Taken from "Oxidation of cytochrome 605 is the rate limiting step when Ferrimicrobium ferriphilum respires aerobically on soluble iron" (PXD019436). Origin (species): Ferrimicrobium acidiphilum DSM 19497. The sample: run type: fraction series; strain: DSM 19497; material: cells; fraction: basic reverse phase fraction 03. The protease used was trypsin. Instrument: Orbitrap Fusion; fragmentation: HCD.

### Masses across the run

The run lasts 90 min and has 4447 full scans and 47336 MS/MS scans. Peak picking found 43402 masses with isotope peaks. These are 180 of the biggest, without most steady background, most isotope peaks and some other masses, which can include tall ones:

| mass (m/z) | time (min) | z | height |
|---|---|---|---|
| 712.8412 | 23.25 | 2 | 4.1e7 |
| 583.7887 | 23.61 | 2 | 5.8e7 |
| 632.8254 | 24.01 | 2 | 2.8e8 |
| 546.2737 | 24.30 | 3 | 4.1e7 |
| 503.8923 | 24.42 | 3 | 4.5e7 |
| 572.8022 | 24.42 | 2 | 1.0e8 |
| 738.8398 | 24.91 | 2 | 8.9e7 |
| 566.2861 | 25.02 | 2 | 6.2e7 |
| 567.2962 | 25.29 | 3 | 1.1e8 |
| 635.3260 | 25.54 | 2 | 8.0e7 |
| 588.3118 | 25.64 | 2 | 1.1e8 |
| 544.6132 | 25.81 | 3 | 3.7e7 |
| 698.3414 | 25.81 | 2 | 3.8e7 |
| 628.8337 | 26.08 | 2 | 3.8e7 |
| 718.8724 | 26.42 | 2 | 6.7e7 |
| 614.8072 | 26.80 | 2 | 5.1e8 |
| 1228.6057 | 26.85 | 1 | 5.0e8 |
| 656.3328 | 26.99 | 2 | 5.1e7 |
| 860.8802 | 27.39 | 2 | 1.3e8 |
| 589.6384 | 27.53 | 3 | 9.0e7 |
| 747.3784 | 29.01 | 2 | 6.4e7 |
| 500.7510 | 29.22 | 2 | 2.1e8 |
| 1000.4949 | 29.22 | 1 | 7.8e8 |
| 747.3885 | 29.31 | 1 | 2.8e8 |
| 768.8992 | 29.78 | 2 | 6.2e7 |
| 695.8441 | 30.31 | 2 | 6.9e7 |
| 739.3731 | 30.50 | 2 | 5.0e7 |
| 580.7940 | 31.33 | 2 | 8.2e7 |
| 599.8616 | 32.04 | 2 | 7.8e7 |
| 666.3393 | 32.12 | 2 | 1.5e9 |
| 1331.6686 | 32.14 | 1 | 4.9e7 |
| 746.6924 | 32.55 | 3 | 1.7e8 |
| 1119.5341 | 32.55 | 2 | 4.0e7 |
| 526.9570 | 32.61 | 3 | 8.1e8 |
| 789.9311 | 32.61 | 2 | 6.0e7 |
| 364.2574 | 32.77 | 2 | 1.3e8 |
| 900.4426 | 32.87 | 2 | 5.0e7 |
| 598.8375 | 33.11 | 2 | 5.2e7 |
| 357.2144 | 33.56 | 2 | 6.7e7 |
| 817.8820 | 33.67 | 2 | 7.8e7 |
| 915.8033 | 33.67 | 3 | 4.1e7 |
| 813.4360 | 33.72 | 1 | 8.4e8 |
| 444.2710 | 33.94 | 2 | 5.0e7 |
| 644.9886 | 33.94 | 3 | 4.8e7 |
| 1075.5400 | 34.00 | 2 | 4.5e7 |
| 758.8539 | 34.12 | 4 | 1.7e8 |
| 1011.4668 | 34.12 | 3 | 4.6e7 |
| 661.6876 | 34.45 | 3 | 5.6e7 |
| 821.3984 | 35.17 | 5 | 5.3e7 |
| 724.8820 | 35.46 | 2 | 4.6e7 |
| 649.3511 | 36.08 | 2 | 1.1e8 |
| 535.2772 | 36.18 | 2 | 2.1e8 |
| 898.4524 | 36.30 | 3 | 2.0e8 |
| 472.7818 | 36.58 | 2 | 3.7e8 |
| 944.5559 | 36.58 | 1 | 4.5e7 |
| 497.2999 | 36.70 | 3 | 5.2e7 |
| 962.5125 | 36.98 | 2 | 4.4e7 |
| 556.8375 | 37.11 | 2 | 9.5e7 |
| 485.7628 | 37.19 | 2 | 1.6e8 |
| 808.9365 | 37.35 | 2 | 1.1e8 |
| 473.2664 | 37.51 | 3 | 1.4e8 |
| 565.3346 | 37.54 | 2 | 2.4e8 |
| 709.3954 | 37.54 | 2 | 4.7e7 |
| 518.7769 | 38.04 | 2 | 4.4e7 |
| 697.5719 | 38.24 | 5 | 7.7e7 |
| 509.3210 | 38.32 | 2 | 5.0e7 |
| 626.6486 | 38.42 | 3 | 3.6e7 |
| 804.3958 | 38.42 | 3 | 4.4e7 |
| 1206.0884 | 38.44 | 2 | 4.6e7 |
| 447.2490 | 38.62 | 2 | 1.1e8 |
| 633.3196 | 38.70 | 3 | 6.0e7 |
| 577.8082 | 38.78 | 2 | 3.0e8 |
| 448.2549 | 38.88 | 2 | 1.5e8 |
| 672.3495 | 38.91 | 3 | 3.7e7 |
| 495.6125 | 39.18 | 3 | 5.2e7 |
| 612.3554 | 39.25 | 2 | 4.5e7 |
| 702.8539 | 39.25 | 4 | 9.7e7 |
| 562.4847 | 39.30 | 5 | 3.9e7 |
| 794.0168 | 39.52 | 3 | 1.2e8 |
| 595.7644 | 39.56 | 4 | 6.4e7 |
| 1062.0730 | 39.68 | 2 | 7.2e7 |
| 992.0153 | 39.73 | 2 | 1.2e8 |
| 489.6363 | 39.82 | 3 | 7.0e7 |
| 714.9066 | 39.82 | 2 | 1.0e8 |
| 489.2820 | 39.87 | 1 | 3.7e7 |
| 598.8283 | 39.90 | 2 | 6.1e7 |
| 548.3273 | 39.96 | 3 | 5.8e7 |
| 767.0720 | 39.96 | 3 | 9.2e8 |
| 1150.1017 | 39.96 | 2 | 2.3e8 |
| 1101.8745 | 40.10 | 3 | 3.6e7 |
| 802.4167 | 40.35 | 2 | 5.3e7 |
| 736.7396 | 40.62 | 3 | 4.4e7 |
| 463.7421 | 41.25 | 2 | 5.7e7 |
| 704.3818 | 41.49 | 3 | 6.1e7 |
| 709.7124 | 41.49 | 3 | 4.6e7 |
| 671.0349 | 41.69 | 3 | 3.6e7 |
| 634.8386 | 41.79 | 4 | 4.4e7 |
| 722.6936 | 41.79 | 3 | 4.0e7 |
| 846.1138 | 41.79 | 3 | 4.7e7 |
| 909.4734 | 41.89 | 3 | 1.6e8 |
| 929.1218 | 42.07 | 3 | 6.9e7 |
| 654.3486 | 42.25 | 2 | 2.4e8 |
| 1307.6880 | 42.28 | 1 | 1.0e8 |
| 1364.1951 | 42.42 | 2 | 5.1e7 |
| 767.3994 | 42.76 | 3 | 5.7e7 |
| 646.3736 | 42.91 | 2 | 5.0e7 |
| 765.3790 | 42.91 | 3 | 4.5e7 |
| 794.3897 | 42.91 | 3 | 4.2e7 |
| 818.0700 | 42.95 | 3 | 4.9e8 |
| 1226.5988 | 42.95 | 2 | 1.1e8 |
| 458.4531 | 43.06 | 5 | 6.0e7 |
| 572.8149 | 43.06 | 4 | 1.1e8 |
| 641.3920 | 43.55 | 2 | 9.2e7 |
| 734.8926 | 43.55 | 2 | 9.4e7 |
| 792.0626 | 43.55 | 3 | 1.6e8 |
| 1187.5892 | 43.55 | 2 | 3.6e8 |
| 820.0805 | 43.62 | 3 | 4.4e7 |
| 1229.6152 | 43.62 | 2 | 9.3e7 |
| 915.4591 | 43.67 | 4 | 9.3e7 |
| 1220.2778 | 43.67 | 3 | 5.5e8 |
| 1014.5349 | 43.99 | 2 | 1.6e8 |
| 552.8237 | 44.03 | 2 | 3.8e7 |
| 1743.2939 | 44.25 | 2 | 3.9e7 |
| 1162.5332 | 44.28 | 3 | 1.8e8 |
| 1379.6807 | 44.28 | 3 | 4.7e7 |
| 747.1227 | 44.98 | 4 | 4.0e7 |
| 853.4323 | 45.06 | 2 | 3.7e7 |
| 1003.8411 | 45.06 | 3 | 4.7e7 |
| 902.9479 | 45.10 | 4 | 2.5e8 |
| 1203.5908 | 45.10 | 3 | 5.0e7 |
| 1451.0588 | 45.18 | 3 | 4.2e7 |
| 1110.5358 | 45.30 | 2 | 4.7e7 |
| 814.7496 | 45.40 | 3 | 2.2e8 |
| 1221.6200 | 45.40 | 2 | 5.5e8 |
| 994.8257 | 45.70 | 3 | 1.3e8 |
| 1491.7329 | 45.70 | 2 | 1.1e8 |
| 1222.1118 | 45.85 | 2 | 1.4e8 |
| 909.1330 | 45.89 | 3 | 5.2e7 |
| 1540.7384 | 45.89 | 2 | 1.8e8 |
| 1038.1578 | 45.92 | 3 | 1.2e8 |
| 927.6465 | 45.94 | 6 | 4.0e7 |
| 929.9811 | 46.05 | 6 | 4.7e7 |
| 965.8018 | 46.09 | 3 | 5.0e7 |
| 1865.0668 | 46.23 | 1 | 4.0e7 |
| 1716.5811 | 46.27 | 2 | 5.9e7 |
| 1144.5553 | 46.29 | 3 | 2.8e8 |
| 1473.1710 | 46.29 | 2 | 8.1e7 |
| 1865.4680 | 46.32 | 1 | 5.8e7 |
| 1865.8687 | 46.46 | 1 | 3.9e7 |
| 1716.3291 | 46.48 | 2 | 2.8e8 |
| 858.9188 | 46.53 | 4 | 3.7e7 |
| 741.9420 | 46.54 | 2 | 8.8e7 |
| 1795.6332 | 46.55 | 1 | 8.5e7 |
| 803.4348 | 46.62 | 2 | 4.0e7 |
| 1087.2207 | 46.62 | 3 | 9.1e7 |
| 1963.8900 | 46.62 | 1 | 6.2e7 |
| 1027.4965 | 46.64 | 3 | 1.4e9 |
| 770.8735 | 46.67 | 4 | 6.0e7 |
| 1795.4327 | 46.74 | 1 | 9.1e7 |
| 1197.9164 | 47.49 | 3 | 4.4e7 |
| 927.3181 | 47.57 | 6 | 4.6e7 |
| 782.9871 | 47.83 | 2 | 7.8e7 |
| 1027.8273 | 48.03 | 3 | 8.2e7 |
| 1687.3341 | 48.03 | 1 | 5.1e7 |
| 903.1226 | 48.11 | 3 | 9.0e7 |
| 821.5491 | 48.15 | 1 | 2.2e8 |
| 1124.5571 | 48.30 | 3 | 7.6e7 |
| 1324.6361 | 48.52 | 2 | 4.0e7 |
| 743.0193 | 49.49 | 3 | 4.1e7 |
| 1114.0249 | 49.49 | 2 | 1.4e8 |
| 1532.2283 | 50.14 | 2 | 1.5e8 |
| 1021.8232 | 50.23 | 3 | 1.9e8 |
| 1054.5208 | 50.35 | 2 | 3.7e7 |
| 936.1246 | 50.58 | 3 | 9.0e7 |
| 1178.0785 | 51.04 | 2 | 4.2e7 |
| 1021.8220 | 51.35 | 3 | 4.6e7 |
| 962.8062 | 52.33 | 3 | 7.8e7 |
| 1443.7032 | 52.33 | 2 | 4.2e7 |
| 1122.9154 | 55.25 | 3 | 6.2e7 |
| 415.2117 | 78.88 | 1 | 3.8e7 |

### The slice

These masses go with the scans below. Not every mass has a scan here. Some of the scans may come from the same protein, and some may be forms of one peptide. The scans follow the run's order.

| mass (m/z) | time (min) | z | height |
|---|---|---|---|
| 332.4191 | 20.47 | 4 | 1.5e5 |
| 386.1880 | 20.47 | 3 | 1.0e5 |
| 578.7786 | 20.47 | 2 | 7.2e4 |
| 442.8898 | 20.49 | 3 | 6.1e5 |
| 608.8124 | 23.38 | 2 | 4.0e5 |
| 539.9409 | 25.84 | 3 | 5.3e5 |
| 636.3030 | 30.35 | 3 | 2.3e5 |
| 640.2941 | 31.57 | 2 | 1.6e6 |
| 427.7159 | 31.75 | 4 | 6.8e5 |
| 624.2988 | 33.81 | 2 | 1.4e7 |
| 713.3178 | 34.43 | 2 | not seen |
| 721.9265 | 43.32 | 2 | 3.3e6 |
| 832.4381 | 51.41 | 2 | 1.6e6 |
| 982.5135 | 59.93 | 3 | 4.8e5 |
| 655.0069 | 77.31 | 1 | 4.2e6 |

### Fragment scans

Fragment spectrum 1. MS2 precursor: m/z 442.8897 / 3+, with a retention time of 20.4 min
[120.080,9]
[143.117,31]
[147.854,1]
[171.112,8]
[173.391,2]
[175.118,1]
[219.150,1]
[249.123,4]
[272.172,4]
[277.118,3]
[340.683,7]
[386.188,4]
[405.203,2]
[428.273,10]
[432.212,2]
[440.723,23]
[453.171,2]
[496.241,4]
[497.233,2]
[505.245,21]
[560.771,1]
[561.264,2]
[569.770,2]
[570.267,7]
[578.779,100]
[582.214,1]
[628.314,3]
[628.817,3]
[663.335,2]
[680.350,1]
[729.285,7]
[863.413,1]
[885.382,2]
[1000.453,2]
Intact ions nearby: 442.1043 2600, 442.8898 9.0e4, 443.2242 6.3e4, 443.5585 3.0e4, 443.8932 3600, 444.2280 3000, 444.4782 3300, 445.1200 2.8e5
Fragment ions: y1 at 175.118, y2 at 272.172, y3 at 428.273, y5 2+ at 340.683, y6 2+ at 405.203, y7 2+ at 440.723, y8 2+ at 505.245, y9 2+ at 578.779, y9 3+ at 386.188, y10 2+ at 628.314, b2 at 171.112, y5-NH3 at 663.335, y7-NH3 at 863.413, y7-NH3 2+ at 432.212, y8-H2O 2+ at 496.241, y9-H2O 2+ at 569.770, y9-NH3 2+ at 570.267, a2 at 143.117, int. FE-CO at 249.123, int. FE at 277.118, int. AEHD at 453.171, immonium F at 120.080, y10 2+ M+1 at 628.817
Peptide matches:
- AVFEAEHDRPR | firm, 99%

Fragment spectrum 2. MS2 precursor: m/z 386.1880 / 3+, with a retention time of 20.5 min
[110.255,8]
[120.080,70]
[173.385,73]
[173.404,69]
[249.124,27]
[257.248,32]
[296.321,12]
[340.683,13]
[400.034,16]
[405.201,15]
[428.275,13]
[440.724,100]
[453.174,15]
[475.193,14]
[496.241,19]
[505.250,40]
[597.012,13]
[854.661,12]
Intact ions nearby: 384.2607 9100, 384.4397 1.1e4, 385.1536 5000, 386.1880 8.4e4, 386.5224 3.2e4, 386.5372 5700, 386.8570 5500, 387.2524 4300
Against scan 1, this peptide measures about 170.11 Da lighter. The two peak together, so the shorter may have broken off the longer in the ion source. The peaks in common include scan 1's y3, y5 2+, y6 2+, y7 2+ and y8 2+.
Fragment ions: y3 at 428.275, y5 2+ at 340.683, y6 2+ at 405.201, y7 2+ at 440.724, y8 2+ at 505.250, y8-H2O 2+ at 496.241, a2 at 249.124, int. AEHD at 453.174, immonium F at 120.080
Peptide matches:
- FEAEHDRPR | firm, 99%

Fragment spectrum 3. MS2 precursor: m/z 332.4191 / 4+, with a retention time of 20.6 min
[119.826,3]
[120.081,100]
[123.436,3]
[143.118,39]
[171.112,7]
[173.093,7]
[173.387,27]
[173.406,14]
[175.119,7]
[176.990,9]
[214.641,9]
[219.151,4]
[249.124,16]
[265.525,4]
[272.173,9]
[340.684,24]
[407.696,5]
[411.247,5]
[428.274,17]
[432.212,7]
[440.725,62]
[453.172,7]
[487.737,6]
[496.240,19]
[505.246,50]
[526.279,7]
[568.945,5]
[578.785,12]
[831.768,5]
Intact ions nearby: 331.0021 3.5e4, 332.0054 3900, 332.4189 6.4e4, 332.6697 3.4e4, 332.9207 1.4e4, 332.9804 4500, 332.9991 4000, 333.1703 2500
The same neutral mass as scan 1, at another charge and at about the same time. The peaks in common include scan 1's b2, y1, y2, y3, y5 2+, y7 2+, y8 2+ and y9 2+.
Fragment ions: y1 at 175.119, y2 at 272.173, y3 at 428.274, y3 2+ at 214.641, y5 2+ at 340.684, y7 2+ at 440.725, y8 2+ at 505.246, y9 2+ at 578.785, b2 at 171.112, y3-NH3 at 411.247, y4-NH3 at 526.279, y7-NH3 2+ at 432.212, y8-H2O 2+ at 496.240, a2 at 143.118, int. AEHD at 453.172, immonium F at 120.081
Peptide matches:
- AVFEAEHDRPR | firm, 99%

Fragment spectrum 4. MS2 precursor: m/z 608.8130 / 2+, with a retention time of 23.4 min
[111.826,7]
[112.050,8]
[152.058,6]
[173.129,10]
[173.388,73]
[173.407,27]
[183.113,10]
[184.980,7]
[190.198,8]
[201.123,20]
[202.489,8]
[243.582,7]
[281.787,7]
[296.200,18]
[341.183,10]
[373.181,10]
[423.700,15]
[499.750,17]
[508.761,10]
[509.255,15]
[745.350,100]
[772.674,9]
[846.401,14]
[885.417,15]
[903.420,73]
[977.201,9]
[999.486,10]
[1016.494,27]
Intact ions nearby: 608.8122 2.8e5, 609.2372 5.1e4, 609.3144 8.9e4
Fragment ions: y6 at 745.350, y6 2+ at 373.181, y7 at 846.401, y7 2+ at 423.700, y8 at 903.420, y9 at 1016.494, y9 2+ at 508.761, b2 at 201.123, y8-H2O at 885.417, y9-NH3 at 999.486, y9-H2O 2+ at 499.750, b2-H2O at 183.113, b3-H2O at 296.200, a2 at 173.129
Peptide matches:
- VTIGTPEENTR | good, 90%

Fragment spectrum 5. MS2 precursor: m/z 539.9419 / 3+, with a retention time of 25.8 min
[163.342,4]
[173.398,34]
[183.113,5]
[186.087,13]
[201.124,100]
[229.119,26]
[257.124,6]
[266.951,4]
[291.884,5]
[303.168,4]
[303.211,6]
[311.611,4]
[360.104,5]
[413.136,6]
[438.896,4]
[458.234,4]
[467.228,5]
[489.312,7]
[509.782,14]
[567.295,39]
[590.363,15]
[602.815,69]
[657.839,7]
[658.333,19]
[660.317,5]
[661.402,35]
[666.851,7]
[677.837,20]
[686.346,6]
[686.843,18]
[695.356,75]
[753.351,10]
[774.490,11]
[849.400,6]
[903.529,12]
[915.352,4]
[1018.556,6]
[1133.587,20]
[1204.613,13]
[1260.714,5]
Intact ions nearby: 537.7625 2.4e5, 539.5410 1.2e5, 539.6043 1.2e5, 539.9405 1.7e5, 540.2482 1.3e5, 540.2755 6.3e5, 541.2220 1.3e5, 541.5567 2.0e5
Fragment ions: y2 at 303.211, y4 at 489.312, y5 at 590.363, y6 at 661.402, y7 at 774.490, y8 at 903.529, y9 at 1018.556, y9 2+ at 509.782, y10 at 1133.587, y10 2+ at 567.295, y11 at 1204.613, y11 2+ at 602.815, y12 2+ at 666.851, y13 2+ at 695.356, b2 at 229.119, y12-H2O 2+ at 657.839, y12-NH3 2+ at 658.333, y13-H2O 2+ at 686.346, y13-NH3 2+ at 686.843, b5-H2O at 467.228, a2 at 201.124, int. GQ at 186.087, int. GQA at 257.124, int. N(deam)DE at 360.104
Peptide matches:
- DLGQAN(deam)DEIATSVKR | firm, 99%

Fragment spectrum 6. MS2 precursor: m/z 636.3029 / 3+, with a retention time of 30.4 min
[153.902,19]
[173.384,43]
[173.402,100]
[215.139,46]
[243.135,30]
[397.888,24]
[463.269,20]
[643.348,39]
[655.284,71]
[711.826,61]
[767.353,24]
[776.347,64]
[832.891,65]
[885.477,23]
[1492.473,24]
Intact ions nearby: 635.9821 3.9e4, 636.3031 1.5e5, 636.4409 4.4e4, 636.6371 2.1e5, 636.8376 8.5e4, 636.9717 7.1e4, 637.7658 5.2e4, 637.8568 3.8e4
Fragment ions: y10 2+ at 655.284, y11 2+ at 711.826, y12 2+ at 776.347, y13 2+ at 832.891, b2 at 243.135, a2 at 215.139
Peptide matches:
- EIIEIDQEFHDHPER | good, 90%

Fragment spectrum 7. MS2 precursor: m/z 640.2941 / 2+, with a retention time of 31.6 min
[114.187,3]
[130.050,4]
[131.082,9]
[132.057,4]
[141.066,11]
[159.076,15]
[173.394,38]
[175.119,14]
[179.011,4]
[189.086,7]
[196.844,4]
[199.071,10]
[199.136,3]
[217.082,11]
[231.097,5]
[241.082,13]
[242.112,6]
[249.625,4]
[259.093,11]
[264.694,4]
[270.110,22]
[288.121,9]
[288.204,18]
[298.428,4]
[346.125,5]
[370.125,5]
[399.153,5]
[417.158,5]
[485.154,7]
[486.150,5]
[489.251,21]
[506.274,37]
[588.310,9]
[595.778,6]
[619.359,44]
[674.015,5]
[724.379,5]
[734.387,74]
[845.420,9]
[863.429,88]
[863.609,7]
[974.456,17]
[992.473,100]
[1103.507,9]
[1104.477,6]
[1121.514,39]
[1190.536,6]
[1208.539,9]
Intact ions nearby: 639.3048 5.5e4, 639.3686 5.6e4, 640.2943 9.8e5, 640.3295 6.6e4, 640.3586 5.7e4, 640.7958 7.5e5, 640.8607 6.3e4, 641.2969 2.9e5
Fragment ions: y1 at 175.119, y2 at 288.204, y3 at 506.274, y4 at 619.359, y5 at 734.387, y6 at 863.429, y7 at 992.473, y8 at 1121.514, y9 at 1208.539, b2 at 159.076, b3 at 288.121, b4 at 417.158, y3-NH3 at 489.251, y6-H2O at 845.420, y7-H2O at 974.456, y8-H2O at 1103.507, y8-NH3 at 1104.477, y9-H2O at 1190.536, y9-H2O 2+ at 595.778, b2-H2O at 141.066, b3-H2O at 270.110, b4-H2O at 399.153, a2 at 131.082, int. SE-CO at 189.086, int. SE-H2O at 199.071, int. SE at 217.082, int. EE-CO at 231.097, int. EE-H2O at 241.082, int. EE at 259.093, int. SEE at 346.125
Peptide matches:
- ASEEEDLW(diox)IR | good, 90%

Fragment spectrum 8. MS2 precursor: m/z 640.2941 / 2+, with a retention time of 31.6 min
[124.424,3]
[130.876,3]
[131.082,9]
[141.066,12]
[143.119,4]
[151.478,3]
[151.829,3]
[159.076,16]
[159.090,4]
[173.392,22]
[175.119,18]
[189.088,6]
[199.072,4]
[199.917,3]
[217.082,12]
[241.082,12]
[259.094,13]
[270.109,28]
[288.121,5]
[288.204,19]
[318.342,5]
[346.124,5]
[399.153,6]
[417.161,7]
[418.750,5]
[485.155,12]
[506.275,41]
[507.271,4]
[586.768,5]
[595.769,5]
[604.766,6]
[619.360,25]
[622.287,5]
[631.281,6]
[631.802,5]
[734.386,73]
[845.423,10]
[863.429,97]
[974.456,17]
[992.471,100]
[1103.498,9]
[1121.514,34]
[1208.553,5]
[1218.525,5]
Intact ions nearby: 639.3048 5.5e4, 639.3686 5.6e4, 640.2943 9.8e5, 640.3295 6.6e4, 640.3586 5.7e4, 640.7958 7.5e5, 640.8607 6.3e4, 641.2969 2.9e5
The same precursor as scan 7 and at about the same time. Shared peaks include scan 7's y2, y3, y4, y5, y6, y7, y8 and y9.
Fragment ions: y1 at 175.119, y2 at 288.204, y3 at 506.275, y4 at 619.360, y5 at 734.386, y6 at 863.429, y7 at 992.471, y8 at 1121.514, y9 at 1208.553, b2 at 159.076, b3 at 288.121, b4 at 417.161, y6-H2O at 845.423, y7-H2O at 974.456, y8-H2O at 1103.498, y9-H2O 2+ at 595.769, b2-H2O at 141.066, b3-H2O at 270.109, b4-H2O at 399.153, a2 at 131.082, int. SE-CO at 189.088, int. SE-H2O at 199.072, int. SE at 217.082, int. EE-H2O at 241.082, int. EE at 259.094, int. SEE at 346.124, immonium W at 159.090
Peptide matches:
- ASEEEDLW(diox)IR | good, 90%

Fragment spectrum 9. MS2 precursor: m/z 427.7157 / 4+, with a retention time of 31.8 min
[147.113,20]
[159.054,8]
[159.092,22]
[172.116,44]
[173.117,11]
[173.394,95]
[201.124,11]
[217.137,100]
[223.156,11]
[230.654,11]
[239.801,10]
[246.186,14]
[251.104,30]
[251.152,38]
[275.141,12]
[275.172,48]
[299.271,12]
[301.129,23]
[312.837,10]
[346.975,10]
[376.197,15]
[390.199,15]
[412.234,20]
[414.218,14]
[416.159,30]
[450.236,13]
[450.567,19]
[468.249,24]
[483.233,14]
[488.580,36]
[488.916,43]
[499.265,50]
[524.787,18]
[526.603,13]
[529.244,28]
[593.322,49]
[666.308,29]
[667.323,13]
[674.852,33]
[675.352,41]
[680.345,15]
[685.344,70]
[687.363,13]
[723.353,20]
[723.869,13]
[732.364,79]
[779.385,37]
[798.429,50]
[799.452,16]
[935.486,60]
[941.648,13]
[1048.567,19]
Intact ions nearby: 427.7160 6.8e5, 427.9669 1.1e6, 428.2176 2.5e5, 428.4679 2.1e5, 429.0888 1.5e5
Fragment ions: y1 at 147.113, y3 at 275.172, y4 at 412.234, y5 at 499.265, y6 at 685.344, y7 at 798.429, y8 at 935.486, y8 2+ at 468.249, y9 at 1048.567, y9 2+ at 524.787, y10 2+ at 593.322, y11 2+ at 674.852, y11 3+ at 450.236, y12 2+ at 732.364, y12 3+ at 488.580, y2-NH3 at 201.124, y12-H2O 2+ at 723.353, a2 at 217.137, int. HL-CO at 223.156, int. HL at 251.152, int. YH at 301.129, int. YHL at 414.218, int. DYH at 416.159, int. IDYH at 529.244, immonium W at 159.092, y11 3+ M+1 at 450.567, y12 3+ M+1 at 488.916, y11 2+ M+1 at 675.352
Peptide matches:
- MIDYHLHLWSHGAK | firm, 99%

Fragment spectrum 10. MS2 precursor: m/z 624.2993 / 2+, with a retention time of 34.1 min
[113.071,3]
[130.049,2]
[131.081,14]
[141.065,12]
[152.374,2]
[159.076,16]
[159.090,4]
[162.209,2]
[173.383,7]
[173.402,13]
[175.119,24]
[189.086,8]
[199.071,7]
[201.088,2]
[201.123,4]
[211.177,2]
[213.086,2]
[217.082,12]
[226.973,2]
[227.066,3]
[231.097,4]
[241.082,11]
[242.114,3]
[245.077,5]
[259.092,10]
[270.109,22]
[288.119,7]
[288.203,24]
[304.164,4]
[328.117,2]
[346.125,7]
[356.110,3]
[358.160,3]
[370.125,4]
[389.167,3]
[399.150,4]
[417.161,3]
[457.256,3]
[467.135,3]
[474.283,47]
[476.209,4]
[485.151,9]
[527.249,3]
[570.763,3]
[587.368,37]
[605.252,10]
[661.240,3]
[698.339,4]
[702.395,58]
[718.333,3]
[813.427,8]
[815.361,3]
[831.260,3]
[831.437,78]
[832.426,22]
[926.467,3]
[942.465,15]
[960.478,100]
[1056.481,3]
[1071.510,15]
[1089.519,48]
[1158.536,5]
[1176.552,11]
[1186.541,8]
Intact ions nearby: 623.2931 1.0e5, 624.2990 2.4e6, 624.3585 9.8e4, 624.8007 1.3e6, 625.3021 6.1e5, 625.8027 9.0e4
Relative to scan 7, this peptide measures about 31.99 Da lighter. Recurring here: scan 7's b2, b3, b4, y1 and y2. Shifted by that mass: that scan's y3 to 474.283, y4 to 587.368, y5 to 702.395, y6 to 831.437, y7 to 960.478.
Fragment ions: y1 at 175.119, y2 at 288.203, y3 at 474.283, y4 at 587.368, y5 at 702.395, y6 at 831.437, y7 at 960.478, y8 at 1089.519, y9 at 1176.552, b2 at 159.076, b3 at 288.119, b4 at 417.161, y3-NH3 at 457.256, y6-H2O at 813.427, y7-H2O at 942.465, y8-H2O at 1071.510, y9-H2O at 1158.536, b2-H2O at 141.065, b3-H2O at 270.109, b4-H2O at 399.150, a2 at 131.081, a4 at 389.167, int. SE-CO at 189.086, int. SE-H2O at 199.071, int. SE at 217.082, int. ED-H2O at 227.066, int. EE-CO at 231.097, int. EE-H2O at 241.082, int. ED at 245.077, int. EE at 259.092, int. SEE-H2O at 328.117, int. SEE at 346.125, int. EDL at 358.160, immonium W at 159.090
Peptide matches:
- ASEEEDLWIR | firm, 99%

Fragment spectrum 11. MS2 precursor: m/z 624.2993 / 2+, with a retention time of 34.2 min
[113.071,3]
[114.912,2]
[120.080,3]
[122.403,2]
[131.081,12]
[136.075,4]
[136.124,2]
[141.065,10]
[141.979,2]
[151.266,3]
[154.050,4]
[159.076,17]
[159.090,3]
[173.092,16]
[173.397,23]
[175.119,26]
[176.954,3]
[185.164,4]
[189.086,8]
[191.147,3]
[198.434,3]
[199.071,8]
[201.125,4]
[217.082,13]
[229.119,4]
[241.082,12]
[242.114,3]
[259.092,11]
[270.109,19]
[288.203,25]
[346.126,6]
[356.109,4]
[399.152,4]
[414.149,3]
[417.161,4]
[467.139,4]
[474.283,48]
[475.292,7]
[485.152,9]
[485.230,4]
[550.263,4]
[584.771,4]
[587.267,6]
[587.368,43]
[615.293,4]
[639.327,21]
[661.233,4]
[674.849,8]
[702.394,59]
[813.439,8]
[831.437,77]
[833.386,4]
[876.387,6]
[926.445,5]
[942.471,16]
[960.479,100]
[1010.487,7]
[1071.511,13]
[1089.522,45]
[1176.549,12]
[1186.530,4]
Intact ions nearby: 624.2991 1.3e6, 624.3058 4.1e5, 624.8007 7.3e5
Same precursor as scan 10 and at about the same time. The peaks in common include scan 10's y2, y3, y4, y5, y6, y7, y8 and y9.
Fragment ions: y1 at 175.119, y2 at 288.203, y3 at 474.283, y4 at 587.368, y5 at 702.394, y6 at 831.437, y7 at 960.479, y8 at 1089.522, y9 at 1176.549, b2 at 159.076, b4 at 417.161, b6 at 661.233, y7-H2O at 942.471, y8-H2O at 1071.511, b2-H2O at 141.065, b3-H2O at 270.109, b4-H2O at 399.152, a2 at 131.081, precursor-H2O 2+ at 615.293, int. SE-CO at 189.086, int. SE-H2O at 199.071, int. DL-CO at 201.125, int. SE at 217.082, int. DL at 229.119, int. EE-H2O at 241.082, int. EE at 259.092, int. SEE at 346.126, immonium W at 159.090
Peptide matches:
- ASEEEDLWIR | firm, 99%

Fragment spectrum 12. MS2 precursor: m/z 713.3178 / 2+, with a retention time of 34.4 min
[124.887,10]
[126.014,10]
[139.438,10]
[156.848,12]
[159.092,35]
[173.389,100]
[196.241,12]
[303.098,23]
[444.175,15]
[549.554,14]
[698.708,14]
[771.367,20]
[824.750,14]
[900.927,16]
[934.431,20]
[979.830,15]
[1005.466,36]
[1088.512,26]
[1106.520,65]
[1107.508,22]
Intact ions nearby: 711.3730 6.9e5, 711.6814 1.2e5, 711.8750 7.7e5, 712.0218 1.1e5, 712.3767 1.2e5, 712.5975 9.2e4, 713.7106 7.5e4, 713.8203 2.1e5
Fragment ions: b7 at 771.367, b8 at 934.431, b9 at 1005.466, b10 at 1106.520, b10-H2O at 1088.512, immonium W at 159.092
Peptide matches:
- DAEREGIYATWD | good, 90%

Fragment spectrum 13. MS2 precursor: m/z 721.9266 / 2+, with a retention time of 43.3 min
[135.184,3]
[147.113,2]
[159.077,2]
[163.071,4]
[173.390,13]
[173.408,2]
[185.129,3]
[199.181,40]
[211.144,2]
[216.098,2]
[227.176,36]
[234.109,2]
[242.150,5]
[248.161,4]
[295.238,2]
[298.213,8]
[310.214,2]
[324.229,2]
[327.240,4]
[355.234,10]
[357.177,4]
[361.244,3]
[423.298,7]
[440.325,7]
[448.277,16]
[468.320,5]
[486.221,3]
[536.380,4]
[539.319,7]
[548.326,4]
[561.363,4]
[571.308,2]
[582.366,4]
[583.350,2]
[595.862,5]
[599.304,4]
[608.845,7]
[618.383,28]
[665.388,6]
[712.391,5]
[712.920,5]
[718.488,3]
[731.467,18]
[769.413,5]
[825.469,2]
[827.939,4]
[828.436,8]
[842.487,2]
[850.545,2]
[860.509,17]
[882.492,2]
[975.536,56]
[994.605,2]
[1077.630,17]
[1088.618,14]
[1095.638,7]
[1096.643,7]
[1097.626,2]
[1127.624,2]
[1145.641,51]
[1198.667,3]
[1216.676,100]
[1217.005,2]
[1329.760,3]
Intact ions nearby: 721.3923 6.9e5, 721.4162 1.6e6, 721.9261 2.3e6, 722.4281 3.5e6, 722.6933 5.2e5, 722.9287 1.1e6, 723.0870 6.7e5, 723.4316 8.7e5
Fragment ions: y1 at 147.113, y2 at 248.161, y3 at 361.244, y4 at 448.277, y5 at 561.363, y6 at 618.383, y7 at 731.467, y8 at 860.509, y9 at 975.536, y10 at 1088.618, y11 at 1145.641, y12 at 1216.676, y12 2+ at 608.845, y13 at 1329.760, y13 2+ at 665.388, b2 at 227.176, b3 at 298.213, b4 at 355.234, b5 at 468.320, b6 at 583.350, b7 at 712.391, b8 at 825.469, b9 at 882.492, y11-H2O at 1127.624, y12-H2O at 1198.667, a2 at 199.181, a4 at 327.240, a5 at 440.325, precursor-H2O 2+ at 712.920, int. LA at 185.129, int. LAG at 242.150, int. AGLD at 357.177
Peptide matches:
- LLAGLDEIGISLTK | firm, 99%

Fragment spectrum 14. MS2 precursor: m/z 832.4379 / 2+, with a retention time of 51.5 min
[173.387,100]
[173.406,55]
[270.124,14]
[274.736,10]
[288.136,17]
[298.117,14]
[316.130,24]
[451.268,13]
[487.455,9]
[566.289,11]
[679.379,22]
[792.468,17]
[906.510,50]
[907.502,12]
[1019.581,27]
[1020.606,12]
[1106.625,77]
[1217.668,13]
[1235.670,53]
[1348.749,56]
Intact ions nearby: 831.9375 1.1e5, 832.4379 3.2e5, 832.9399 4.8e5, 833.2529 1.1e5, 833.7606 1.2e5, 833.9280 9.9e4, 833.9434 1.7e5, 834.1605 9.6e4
Fragment ions: y3 at 451.268, y4 at 566.289, y5 at 679.379, y6 at 792.468, y7 at 906.510, y8 at 1019.581, y9 at 1106.625, y10 at 1235.670, y11 at 1348.749, b2 at 316.130, y10-H2O at 1217.668, b2-H2O at 298.117, a2 at 288.136
Peptide matches:
- EWLESLNLIDYLR | firm, 99%

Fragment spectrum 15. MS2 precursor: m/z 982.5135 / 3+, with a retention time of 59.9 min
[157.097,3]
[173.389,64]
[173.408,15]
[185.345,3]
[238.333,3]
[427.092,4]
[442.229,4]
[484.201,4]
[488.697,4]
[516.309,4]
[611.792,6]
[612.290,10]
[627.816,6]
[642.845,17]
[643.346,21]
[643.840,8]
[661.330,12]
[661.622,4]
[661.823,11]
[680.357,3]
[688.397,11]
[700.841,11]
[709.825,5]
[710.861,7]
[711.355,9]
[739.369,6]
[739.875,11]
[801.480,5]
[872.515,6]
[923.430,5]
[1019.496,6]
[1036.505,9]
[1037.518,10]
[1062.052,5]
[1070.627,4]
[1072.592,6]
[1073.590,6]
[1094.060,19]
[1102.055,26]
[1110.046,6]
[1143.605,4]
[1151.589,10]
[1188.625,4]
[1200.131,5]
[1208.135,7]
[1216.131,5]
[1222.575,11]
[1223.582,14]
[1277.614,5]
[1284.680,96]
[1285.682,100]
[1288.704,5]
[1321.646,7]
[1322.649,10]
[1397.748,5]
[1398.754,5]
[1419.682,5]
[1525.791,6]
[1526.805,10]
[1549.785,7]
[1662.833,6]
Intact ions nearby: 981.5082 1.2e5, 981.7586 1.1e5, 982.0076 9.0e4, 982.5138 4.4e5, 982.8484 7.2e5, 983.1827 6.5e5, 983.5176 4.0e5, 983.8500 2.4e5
Fragment ions: y4 at 516.309, y6 at 688.397, y7 at 801.480, y8 at 872.515, y10 at 1072.592, y12 at 1284.680, y12 2+ at 642.845, y13 at 1397.748, b9 at 923.430, b10 at 1036.505, b12 at 1222.575, b13 at 1321.646, b10-NH3 at 1019.496, int. PDAEA at 484.201, y12 2+ M+1 at 643.346, y10 M+1 at 1073.590, b12 M+1 at 1223.582, y12 M+1 at 1285.682, b13 M+1 at 1322.649, y13 M+1 at 1398.754
Peptide matches:
- FTGAGNDFLIGEVVGALPDAEAITALLDR | good, 90%

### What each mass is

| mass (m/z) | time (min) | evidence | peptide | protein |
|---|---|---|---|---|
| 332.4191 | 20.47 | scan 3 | AVFEAEHDRPR | ctaE |
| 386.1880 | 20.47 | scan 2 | FEAEHDRPR | ctaE |
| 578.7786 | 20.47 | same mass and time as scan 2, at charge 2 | FEAEHDRPR | ctaE |
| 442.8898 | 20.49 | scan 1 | AVFEAEHDRPR | ctaE |
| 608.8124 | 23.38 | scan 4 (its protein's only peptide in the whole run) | VTIGTPEENTR | hisC (rests on one peptide) |
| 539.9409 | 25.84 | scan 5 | DLGQAN(deam)DEIATSVKR | ppa |
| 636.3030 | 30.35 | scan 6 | EIIEIDQEFHDHPER | tyrS1 |
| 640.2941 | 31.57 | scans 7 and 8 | ASEEEDLW(diox)IR | bkdA |
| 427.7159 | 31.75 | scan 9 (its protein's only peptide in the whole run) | MIDYHLHLWSHGAK | Histidinol-phosphatase (A0A0D8FTC4) (rests on one peptide) |
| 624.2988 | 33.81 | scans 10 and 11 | ASEEEDLWIR | bkdA |
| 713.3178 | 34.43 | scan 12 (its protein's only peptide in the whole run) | DAEREGIYATWD | Uncharacterized protein (A0A0D8FTE0) (rests on one peptide) |
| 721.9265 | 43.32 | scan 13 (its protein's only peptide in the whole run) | LLAGLDEIGISLTK | leuD (rests on one peptide) |
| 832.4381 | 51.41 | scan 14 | EWLESLNLIDYLR | tyrS1 |
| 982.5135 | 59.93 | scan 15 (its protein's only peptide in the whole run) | FTGAGNDFLIGEVVGALPDAEAITALLDR | miaA (rests on one peptide) |
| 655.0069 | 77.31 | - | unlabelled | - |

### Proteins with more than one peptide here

- Scans 1, 2 and 3: 2 peptides of cytochrome-c oxidase (ctaE, A0A0D8FWS5). These scans cover residues 85-95 of its 198 residues.
- Scans 6 and 14: 2 peptides of Tyrosine--tRNA ligase (tyrS1, A0A0D8FRA5). These scans cover residues 123-135 and 275-289 of its 426 residues.